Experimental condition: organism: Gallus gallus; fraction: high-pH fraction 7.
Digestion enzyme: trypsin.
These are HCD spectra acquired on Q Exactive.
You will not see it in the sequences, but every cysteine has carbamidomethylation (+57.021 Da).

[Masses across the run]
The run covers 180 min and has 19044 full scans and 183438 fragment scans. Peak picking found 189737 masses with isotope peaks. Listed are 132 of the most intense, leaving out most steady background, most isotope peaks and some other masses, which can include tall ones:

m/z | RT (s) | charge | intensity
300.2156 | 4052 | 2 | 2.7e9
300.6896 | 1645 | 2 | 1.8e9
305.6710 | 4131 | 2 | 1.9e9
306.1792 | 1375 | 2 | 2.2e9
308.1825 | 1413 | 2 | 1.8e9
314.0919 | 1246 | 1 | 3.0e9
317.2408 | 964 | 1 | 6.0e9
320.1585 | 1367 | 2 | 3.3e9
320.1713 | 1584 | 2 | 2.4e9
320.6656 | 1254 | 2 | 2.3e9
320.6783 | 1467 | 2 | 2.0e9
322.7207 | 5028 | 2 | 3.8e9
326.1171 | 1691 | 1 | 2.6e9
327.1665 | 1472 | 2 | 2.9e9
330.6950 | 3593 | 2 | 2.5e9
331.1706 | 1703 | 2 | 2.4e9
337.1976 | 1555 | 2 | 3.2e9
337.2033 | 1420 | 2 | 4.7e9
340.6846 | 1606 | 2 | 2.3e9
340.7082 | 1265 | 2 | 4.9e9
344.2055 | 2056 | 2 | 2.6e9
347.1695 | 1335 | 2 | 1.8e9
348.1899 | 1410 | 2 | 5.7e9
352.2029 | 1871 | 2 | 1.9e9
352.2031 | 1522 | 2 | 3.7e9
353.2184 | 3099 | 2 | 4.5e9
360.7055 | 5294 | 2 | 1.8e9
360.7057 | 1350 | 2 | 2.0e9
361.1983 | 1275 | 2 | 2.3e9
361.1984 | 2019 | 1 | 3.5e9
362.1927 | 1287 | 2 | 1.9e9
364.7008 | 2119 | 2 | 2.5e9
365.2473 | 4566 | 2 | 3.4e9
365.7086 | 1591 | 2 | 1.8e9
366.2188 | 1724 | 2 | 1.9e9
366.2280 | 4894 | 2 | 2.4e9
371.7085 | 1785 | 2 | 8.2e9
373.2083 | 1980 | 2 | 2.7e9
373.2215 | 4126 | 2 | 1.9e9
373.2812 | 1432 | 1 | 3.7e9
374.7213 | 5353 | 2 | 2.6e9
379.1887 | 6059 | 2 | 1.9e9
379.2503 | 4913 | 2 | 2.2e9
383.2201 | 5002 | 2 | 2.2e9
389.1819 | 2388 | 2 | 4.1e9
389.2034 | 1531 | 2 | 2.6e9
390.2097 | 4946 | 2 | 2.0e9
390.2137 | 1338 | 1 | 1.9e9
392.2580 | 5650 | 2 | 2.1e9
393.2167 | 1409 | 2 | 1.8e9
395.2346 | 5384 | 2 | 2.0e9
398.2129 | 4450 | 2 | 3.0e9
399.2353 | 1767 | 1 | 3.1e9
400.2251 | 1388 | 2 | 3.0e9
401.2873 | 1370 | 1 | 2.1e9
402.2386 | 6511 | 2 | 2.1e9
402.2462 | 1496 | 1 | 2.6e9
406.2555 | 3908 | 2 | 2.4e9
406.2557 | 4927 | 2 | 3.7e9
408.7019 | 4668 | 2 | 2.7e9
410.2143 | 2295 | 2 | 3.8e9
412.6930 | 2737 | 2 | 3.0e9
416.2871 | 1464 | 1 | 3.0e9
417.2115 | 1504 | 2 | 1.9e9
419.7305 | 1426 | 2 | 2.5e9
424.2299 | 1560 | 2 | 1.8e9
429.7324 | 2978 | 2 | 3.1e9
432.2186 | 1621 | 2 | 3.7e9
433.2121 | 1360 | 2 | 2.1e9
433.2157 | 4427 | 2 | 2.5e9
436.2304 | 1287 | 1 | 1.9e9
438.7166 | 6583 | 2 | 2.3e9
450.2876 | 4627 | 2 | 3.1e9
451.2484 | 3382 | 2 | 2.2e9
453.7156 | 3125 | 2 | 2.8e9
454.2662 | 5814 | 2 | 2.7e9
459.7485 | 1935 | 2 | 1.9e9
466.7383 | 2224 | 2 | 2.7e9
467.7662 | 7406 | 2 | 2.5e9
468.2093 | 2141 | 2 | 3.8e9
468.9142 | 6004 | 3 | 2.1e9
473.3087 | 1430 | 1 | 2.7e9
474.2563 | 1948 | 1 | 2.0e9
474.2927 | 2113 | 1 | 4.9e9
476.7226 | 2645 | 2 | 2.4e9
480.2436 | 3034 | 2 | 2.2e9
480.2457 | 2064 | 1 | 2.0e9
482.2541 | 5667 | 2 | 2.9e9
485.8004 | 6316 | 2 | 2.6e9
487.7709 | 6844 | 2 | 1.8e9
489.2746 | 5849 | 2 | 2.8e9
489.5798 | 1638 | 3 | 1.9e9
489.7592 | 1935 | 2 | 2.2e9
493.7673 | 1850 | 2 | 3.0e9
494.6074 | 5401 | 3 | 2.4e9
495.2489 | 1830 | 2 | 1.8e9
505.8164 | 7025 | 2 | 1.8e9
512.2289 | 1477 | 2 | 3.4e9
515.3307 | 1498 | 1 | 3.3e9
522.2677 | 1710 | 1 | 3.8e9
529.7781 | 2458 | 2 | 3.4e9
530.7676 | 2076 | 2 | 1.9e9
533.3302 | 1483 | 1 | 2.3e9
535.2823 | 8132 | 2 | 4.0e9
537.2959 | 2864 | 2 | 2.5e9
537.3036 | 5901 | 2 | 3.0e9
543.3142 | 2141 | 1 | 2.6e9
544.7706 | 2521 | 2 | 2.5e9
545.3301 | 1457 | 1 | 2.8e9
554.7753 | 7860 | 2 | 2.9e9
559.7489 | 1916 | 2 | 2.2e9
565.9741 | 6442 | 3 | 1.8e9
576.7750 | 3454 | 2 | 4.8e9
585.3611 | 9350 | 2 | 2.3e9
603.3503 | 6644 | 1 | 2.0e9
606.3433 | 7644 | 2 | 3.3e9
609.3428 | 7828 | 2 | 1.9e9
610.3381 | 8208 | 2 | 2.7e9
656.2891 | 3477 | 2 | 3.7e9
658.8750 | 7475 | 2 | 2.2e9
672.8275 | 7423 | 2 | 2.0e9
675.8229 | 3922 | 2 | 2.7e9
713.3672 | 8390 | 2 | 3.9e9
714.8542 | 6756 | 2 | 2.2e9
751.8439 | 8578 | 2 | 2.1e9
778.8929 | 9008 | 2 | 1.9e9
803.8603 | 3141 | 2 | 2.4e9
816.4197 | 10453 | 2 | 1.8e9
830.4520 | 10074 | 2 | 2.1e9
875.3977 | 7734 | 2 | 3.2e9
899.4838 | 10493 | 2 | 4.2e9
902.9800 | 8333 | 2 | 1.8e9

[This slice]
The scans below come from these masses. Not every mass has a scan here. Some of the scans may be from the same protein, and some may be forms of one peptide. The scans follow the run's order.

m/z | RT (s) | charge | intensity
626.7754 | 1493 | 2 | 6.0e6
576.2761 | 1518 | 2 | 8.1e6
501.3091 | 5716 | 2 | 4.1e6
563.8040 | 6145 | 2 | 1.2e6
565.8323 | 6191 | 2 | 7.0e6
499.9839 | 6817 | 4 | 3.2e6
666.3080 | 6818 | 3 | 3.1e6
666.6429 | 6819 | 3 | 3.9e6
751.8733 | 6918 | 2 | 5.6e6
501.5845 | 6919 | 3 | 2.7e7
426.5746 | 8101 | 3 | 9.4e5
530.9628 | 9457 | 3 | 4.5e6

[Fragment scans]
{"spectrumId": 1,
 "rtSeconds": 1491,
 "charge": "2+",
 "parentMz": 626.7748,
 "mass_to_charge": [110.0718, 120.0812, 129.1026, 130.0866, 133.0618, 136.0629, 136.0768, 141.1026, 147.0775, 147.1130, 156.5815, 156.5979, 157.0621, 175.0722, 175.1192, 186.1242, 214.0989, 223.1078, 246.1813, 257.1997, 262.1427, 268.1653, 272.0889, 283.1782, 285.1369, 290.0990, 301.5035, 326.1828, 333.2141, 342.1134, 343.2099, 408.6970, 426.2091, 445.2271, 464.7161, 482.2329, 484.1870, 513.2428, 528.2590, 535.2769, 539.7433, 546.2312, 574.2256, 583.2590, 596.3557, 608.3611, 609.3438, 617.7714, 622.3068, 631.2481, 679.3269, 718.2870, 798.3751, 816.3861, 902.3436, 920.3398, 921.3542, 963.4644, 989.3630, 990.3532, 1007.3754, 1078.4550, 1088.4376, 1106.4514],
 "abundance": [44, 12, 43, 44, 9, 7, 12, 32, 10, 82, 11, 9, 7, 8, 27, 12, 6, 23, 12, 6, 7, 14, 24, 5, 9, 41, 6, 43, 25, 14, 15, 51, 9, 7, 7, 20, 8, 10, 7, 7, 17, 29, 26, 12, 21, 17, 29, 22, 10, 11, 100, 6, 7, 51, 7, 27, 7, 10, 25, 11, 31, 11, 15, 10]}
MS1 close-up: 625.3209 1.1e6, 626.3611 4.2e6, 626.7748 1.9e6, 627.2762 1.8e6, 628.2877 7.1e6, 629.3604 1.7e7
Proposed peptide: SSDFHGSSDSVK
Certainty: 99%
Alternative assignments: none in contention
Fragment ions: 147.11 (y1+), 246.18 (y2+), 333.21 (y3+), 535.28 (y5+), 622.31 (y6+), 679.33 (y7+), 816.39 (y8+), 408.70 (y8++), 963.46 (y9+), 482.23 (y9++), 539.74 (y10++), 583.26 (y11++), 175.07 (b2+), 290.10 (b3+), 574.23 (b5+), 631.25 (b6+), 718.29 (b7+), 920.34 (b9+), 1007.38 (b10+), 1106.45 (b11+), 129.10 (y1-H2O+), 130.09 (y1-NH3+), 798.38 (y8-H2O+), 157.06 (b2-H2O+), 272.09 (b3-H2O+), 902.34 (b9-H2O+), 989.36 (b10-H2O+), 1088.44 (b11-H2O+), 147.08 (a2+), 546.23 (a5+), 617.77 (prec-H2O++), 285.14 (int. FH), 110.07 (Imm-H), 120.08 (Imm-F)

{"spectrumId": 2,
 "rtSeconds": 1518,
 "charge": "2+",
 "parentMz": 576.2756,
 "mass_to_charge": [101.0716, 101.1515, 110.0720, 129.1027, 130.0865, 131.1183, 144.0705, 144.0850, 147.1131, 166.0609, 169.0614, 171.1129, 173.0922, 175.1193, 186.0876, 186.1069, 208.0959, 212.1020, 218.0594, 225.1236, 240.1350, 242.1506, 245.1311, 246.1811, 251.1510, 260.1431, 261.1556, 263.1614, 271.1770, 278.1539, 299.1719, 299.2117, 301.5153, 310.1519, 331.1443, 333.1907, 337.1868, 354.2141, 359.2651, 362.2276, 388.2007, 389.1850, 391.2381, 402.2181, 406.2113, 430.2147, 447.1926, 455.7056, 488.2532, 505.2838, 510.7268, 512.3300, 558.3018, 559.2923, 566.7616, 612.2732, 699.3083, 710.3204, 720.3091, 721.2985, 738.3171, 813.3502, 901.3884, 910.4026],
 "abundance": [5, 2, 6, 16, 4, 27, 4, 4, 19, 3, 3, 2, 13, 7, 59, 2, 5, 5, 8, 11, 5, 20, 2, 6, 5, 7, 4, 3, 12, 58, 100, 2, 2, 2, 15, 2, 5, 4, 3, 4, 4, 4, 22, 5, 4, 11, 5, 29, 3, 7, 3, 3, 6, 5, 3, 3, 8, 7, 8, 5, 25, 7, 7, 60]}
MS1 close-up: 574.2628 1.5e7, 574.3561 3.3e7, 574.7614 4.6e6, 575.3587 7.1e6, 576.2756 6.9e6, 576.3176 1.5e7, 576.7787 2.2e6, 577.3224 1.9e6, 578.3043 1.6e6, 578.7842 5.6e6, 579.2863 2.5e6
Proposed peptide: LQPNSSQSHPG
Certainty: 99%
Alternative assignments: none in contention
Fragment ions: 173.09 (y2+), 310.15 (y3+), 612.27 (y6+), 699.31 (y7+), 813.35 (y8+), 910.40 (y9+), 455.71 (y9++), 242.15 (b2+), 447.19 (y9-NH3++), 510.73 (y10-H2O++), 225.12 (b2-NH3+), 101.07 (Imm-Q), 110.07 (Imm-H)

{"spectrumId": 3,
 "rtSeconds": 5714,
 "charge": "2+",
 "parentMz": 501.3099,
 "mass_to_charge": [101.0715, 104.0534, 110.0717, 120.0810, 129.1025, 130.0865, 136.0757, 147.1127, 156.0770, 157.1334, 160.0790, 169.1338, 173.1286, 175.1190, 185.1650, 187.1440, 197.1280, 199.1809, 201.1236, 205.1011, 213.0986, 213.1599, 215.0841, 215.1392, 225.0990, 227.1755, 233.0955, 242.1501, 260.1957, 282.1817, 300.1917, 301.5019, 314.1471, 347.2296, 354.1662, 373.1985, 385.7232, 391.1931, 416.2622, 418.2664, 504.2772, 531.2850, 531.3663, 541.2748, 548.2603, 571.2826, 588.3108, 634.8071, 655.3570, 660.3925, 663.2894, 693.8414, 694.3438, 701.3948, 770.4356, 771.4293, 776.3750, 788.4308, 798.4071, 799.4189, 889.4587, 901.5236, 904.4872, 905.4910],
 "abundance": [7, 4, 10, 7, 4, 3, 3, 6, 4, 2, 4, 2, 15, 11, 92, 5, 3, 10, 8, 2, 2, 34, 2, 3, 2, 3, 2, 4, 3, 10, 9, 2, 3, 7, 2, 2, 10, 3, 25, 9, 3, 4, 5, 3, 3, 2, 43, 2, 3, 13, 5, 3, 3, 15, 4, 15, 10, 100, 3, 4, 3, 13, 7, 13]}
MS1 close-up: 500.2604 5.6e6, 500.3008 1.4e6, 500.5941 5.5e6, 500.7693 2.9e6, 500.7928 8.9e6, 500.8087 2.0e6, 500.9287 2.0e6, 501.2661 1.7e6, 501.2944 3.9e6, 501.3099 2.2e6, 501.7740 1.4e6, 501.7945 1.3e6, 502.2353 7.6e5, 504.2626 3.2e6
Proposed peptide: VLQEIASLK with an M+1 precursor
Certainty: 90%
Alternative assignments: none in contention
Fragment ions: 147.11 (y1+), 260.20 (y2+), 347.23 (y3+), 418.27 (y4+), 660.39 (y6+), 213.16 (b2+), 129.10 (y1-H2O+), 130.09 (y1-NH3+), 201.12 (y4-NH3++), 770.44 (y7-H2O+), 771.43 (y7-NH3+), 385.72 (y7-H2O++), 185.17 (a2+), 101.07 (Imm-Q)

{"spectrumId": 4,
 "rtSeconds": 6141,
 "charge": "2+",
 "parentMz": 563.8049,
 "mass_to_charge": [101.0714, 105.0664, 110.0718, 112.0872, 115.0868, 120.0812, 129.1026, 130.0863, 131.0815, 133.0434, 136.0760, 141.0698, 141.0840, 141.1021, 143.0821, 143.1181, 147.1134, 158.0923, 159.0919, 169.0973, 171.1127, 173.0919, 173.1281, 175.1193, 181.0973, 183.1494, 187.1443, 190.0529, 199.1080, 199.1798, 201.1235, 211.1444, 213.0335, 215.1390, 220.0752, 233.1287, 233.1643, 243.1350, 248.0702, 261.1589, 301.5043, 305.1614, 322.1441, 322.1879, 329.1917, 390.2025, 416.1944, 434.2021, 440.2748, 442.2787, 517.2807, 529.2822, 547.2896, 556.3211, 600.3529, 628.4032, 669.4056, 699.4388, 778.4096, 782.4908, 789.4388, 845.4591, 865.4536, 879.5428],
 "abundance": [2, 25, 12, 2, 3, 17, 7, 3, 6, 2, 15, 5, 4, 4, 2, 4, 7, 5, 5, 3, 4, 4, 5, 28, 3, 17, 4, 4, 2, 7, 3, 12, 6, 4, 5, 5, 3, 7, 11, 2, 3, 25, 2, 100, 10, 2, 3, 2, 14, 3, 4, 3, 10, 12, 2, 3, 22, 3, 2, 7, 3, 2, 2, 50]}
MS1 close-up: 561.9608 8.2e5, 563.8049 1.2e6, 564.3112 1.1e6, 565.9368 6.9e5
Proposed peptide: SCPIINIPGR
Certainty: 99%
Alternative assignments: none in contention
Fragment ions: 175.12 (y1+), 329.19 (y3+), 442.28 (y4+), 556.32 (y5+), 669.41 (y6+), 782.49 (y7+), 879.54 (y8+), 440.27 (y8++), 248.07 (b2+), 158.09 (y1-NH3+), 220.08 (a2+), 112.09 (Imm-R-NH3), 133.04 (Imm-C(cam))

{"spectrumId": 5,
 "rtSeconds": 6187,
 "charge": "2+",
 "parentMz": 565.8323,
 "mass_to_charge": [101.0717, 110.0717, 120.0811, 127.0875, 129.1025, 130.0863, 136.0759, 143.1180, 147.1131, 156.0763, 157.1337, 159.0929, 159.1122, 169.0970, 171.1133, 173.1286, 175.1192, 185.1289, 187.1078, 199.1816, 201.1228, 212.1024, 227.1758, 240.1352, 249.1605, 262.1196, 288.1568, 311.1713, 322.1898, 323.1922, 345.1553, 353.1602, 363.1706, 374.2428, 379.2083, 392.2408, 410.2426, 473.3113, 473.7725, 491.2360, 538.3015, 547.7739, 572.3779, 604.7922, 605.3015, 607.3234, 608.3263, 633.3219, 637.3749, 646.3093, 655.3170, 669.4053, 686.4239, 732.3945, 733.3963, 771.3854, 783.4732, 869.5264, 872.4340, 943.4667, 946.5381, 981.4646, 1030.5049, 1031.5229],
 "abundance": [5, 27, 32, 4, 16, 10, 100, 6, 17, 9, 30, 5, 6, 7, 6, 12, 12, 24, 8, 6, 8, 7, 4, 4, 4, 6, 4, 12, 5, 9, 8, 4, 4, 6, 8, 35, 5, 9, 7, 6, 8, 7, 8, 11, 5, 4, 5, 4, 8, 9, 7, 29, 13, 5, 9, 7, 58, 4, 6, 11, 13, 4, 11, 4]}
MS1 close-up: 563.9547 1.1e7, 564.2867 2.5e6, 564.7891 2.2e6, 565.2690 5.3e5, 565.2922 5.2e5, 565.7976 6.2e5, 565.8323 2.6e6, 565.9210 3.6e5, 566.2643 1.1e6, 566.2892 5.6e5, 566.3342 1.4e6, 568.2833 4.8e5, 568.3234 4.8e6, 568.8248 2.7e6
Proposed peptide: ALYPNVVQVK
Certainty: 99%
Alternative assignments: none in contention
Fragment ions: 147.11 (y1+), 374.24 (y3+), 473.31 (y4+), 572.38 (y5+), 686.42 (y6+), 783.47 (y7+), 392.24 (y7++), 946.54 (y8+), 473.77 (y8++), 185.13 (b2+), 129.10 (y1-H2O+), 130.09 (y1-NH3+), 157.13 (a2+), 212.10 (int. PN), 311.17 (int. PNV), 410.24 (int. PNVV), 538.30 (int. PNVVQ), 101.07 (Imm-Q), 136.08 (Imm-Y)

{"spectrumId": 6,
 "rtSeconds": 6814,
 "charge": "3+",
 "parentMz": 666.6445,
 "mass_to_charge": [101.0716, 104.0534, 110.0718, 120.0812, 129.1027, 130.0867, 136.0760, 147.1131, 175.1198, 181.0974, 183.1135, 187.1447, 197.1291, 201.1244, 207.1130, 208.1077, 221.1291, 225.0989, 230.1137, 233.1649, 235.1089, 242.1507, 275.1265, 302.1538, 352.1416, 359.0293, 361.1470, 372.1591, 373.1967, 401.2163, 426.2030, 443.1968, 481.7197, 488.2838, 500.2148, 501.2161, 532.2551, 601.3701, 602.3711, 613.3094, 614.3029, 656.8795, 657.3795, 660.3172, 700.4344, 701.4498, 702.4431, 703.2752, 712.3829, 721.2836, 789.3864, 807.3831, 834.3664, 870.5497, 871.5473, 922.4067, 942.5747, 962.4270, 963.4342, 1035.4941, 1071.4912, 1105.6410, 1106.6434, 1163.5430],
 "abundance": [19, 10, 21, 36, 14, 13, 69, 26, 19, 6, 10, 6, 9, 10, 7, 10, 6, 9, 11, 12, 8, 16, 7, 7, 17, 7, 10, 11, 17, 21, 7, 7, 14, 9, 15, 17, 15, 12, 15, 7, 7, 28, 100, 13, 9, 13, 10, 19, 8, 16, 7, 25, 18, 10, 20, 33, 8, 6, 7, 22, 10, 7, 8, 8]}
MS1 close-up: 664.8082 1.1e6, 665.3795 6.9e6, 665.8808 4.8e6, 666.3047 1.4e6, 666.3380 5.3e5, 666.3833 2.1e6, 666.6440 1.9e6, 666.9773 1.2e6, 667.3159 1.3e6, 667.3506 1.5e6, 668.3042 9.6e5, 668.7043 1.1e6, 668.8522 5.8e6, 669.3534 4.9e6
Proposed peptide: HHQCGTIQLDFQMPER with an M+1 precursor
Certainty: 99%
Alternative assignments: none in contention
Fragment ions: 175.12 (y1+), 401.22 (y3+), 532.26 (y4+), 660.32 (y5+), 807.38 (y6+), 922.41 (y7+), 1035.49 (y8+), 1163.54 (y9+), 275.13 (b2+), 721.28 (b6+), 361.15 (b6++), 834.37 (b7+), 962.43 (b8+), 481.72 (b8++), 789.39 (y6-H2O+), 703.28 (b6-H2O+), 352.14 (b6-H2O++), 101.07 (Imm-Q), 104.05 (Imm-M), 110.07 (Imm-H), 120.08 (Imm-F), 963.43 (b8+ M+1)

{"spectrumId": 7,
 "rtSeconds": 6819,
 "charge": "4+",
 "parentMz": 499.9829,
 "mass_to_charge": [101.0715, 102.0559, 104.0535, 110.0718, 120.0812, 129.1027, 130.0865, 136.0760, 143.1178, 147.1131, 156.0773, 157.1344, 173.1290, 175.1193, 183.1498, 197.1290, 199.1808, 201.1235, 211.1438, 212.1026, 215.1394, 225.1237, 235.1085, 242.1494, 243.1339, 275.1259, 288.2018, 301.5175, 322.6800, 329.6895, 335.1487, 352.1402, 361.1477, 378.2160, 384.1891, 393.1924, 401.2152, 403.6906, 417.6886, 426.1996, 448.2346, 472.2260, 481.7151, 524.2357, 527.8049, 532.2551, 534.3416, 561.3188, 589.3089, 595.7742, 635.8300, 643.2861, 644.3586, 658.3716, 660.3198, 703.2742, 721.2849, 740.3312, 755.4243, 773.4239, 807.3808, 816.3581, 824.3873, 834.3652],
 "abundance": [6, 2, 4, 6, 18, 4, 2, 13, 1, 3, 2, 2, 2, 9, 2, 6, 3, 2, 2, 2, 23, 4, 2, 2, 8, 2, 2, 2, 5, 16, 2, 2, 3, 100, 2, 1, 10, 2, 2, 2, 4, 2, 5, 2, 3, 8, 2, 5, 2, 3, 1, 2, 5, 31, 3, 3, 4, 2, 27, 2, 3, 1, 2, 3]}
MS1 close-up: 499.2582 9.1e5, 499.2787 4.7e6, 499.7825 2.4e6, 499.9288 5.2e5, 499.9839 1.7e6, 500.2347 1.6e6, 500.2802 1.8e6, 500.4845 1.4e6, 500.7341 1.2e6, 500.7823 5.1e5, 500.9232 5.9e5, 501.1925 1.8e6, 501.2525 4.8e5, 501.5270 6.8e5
Proposed peptide: HHQCGTIQLDFQMPER
Certainty: 99%
Alternative assignments: none in contention
Fragment ions: 175.12 (y1+), 401.22 (y3+), 532.26 (y4+), 660.32 (y5+), 807.38 (y6+), 275.13 (b2+), 721.28 (b6+), 361.15 (b6++), 834.37 (b7+), 417.69 (b7++), 481.72 (b8++), 595.77 (b10++), 384.19 (y3-NH3+), 643.29 (y5-NH3+), 703.27 (b6-H2O+), 352.14 (b6-H2O++), 816.36 (b7-H2O+), 101.07 (Imm-Q), 102.06 (Imm-E), 104.05 (Imm-M), 110.07 (Imm-H), 120.08 (Imm-F)

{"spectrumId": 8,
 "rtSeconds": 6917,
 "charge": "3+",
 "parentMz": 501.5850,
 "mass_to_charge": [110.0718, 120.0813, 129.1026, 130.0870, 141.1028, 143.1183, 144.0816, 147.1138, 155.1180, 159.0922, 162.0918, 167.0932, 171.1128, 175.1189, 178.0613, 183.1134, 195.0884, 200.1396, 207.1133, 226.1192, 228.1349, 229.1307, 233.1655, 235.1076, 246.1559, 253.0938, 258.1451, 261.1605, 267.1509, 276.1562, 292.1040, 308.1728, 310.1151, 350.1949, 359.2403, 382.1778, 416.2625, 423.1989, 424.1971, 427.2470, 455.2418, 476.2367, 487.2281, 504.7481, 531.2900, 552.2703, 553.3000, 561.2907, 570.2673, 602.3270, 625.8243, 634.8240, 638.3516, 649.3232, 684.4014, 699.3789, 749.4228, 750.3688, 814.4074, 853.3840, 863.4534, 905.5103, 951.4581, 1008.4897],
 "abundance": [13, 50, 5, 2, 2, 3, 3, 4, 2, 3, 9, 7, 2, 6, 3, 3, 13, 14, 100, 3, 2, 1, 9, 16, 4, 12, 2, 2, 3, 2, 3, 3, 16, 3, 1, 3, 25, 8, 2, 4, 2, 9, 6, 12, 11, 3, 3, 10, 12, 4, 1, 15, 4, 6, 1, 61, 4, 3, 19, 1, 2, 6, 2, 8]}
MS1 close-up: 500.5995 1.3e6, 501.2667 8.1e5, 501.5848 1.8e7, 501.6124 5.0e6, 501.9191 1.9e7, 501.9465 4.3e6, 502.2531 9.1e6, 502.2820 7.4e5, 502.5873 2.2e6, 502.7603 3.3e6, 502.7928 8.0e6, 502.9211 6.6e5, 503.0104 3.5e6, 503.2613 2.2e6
Proposed peptide: SFFLGHDPADGIAR
Certainty: 99%
Alternative assignments: none in contention
Fragment ions: 175.12 (y1+), 246.16 (y2+), 359.24 (y3+), 416.26 (y4+), 531.29 (y5+), 602.33 (y6+), 699.38 (y7+), 350.19 (y7++), 814.41 (y8+), 951.46 (y9+), 476.24 (y9++), 1008.49 (y10+), 504.75 (y10++), 561.29 (y11++), 634.82 (y12++), 235.11 (b2+), 382.18 (b3+), 229.13 (y2-NH3+), 625.82 (y12-H2O++), 207.11 (a2+), 143.12 (int. LG-CO), 167.09 (int. GH-CO), 171.11 (int. LG), 195.09 (int. GH), 233.17 (int. FL-CO), 253.09 (int. HD), 261.16 (int. FL), 308.17 (int. LGH), 310.12 (int. GHD), 423.20 (int. LGHD), 455.24 (int. FLGH), 110.07 (Imm-H), 120.08 (Imm-F)

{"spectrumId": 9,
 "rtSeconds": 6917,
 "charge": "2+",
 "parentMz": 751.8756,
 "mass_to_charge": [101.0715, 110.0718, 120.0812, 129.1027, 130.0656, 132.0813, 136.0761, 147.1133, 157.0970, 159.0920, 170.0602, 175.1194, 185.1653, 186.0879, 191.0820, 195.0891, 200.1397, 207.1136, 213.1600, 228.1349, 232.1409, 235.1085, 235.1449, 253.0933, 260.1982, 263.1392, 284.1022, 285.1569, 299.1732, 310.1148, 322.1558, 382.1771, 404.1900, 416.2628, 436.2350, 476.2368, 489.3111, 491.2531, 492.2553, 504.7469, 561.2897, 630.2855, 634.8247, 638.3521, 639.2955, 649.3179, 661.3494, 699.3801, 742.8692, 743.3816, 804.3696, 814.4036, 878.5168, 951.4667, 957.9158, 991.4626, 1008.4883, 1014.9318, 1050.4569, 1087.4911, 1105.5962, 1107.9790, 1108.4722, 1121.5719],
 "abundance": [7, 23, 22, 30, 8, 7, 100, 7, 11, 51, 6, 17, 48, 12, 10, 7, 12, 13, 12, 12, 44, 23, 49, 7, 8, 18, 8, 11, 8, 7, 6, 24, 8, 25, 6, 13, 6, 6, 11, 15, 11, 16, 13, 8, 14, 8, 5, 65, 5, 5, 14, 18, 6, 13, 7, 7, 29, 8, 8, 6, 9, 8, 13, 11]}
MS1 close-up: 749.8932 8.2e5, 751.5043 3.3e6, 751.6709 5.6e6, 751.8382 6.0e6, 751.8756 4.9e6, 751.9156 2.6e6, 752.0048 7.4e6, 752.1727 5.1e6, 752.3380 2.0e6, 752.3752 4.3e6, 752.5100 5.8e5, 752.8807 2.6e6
Same neutral mass as scan 8, in a different charge state and at about the same time. Recurring here: that scan's y7+, y8+, y9+, y9++, y10+, y10++, y11++ and y12++.
Proposed peptide: SFFLGHDPADGIAR
Certainty: 99%
Alternative assignments: none in contention
Fragment ions: 175.12 (y1+), 416.26 (y4+), 699.38 (y7+), 814.40 (y8+), 951.47 (y9+), 476.24 (y9++), 1008.49 (y10+), 504.75 (y10++), 1121.57 (y11+), 561.29 (y11++), 634.82 (y12++), 235.11 (b2+), 382.18 (b3+), 804.37 (b7+), 1087.49 (b10+), 991.46 (y10-NH3+), 207.11 (a2+), 742.87 (prec-H2O++), 310.11 (int. GHD), 110.07 (Imm-H), 120.08 (Imm-F)

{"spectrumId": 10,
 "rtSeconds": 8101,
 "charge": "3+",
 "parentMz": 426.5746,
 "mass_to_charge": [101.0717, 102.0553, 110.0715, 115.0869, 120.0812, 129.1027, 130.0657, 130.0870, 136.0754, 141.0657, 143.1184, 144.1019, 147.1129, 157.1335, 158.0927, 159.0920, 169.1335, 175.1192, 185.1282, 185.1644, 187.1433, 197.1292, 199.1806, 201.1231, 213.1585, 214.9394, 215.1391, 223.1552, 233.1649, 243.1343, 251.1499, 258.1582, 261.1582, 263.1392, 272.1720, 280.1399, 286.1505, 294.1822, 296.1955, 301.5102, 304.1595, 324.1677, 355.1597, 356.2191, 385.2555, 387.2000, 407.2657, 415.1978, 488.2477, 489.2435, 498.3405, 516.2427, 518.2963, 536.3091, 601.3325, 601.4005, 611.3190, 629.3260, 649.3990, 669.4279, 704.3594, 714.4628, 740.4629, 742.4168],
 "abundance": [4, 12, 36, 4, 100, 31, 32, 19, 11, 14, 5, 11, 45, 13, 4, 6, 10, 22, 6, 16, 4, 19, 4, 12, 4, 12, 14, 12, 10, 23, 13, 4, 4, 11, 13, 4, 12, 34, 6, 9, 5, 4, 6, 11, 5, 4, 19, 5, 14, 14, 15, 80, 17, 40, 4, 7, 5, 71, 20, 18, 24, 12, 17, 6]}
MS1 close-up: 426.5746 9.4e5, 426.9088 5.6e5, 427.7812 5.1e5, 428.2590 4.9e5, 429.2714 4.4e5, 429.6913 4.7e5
Proposed peptide: TREELLELFK
Certainty: 99%
Alternative assignments: none in contention
Fragment ions: 147.11 (y1+), 294.18 (y2+), 407.27 (y3+), 536.31 (y4+), 649.40 (y5+), 258.16 (b2+), 387.20 (b3+), 516.24 (b4+), 629.33 (b5+), 742.42 (b6+), 129.10 (y1-H2O+), 130.09 (y1-NH3+), 518.30 (y4-H2O+), 611.32 (b5-H2O+), 488.25 (a4+), 601.33 (a5+), 215.14 (int. EL-CO), 233.16 (int. LF-CO), 243.13 (int. EL), 261.16 (int. LF), 286.15 (int. RE), 356.22 (int. ELL), 415.20 (int. REE), 102.06 (Imm-E), 120.08 (Imm-F)

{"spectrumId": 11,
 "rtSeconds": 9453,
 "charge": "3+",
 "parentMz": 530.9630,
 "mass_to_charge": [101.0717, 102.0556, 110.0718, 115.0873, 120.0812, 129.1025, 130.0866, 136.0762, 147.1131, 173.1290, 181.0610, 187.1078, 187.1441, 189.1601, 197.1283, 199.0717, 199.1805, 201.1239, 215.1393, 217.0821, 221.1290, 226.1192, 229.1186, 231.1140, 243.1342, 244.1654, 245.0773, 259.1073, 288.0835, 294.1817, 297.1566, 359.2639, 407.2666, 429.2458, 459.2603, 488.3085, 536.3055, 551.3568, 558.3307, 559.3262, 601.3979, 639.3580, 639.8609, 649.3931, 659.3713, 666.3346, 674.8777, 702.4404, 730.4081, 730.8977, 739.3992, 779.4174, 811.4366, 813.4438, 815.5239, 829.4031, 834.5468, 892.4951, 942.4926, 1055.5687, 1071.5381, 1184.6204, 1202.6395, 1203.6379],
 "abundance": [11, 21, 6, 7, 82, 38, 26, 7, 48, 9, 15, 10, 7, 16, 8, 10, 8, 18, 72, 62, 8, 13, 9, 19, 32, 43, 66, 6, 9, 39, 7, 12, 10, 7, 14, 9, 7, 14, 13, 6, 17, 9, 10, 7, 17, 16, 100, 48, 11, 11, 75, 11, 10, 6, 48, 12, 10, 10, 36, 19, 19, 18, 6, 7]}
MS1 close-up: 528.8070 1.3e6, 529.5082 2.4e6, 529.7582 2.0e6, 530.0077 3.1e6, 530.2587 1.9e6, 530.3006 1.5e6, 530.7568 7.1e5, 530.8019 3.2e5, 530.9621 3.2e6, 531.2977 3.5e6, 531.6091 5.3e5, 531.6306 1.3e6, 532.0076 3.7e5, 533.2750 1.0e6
Compared with scan 10, the neutral mass is about 313.17 Da heavier. Shared peaks include scan 10's y1+, y2+, y3+, y4+ and y5+. Shifted by that mass: scan 10's b4+ to 829.40 (b7+ here), b5+ to 942.49 (b8+ here), b6+ to 1055.57 (b9+ here).
Proposed peptide: LEATREELLELFK
Certainty: 99%
Alternative assignments: none in contention
Fragment ions: 147.11 (y1+), 294.18 (y2+), 407.27 (y3+), 536.31 (y4+), 649.39 (y5+), 639.36 (y10++), 674.88 (y11++), 739.40 (y12++), 243.13 (b2+), 829.40 (b7+), 942.49 (b8+), 1055.57 (b9+), 1184.62 (b10+), 129.10 (y1-H2O+), 130.09 (y1-NH3+), 215.14 (a2+), 102.06 (Imm-E), 120.08 (Imm-F), 639.86 (y10++ M+1)

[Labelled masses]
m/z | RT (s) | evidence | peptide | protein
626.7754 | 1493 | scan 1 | SSDFHGSSDSVK | ADGRG1
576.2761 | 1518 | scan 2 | LQPNSSQSHPG | ADGRG1
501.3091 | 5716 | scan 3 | VLQEIASLK with an M+1 precursor | DHX57
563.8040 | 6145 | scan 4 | SCPIINIPGR | DHX57
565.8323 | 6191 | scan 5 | ALYPNVVQVK | DHX57
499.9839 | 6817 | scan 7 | HHQCGTIQLDFQMPER | TARS2
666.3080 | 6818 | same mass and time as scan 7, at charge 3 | HHQCGTIQLDFQMPER | TARS2
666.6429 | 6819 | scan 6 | HHQCGTIQLDFQMPER with an M+1 precursor | TARS2
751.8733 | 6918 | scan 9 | SFFLGHDPADGIAR | ADGRG1
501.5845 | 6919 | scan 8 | SFFLGHDPADGIAR | ADGRG1
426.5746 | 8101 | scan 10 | TREELLELFK | TARS2
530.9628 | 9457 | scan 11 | LEATREELLELFK | TARS2

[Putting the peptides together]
- Scans 1, 2, 8 and 9: 3 peptides of Adhesion G-protein coupled receptor G1 (ADGRG1, A0A8V0ZZX7). These scans cover residues 103-116 and 645-667 of its 667 residues.
- Scans 3, 4 and 5: 3 peptides of Putative ATP-dependent RNA helicase DHX57 (DHX57, A0A8V0Z1F9). These scans cover residues 703-712, 1143-1151 and 1209-1218 of its 1375 residues.
- Scans 6, 7, 10 and 11: 3 peptides of Probable threonine--tRNA ligase, cytoplasmic (TARS2, A0A8V1AKI4). These scans cover residues 189-201 and 525-540 of its 692 residues.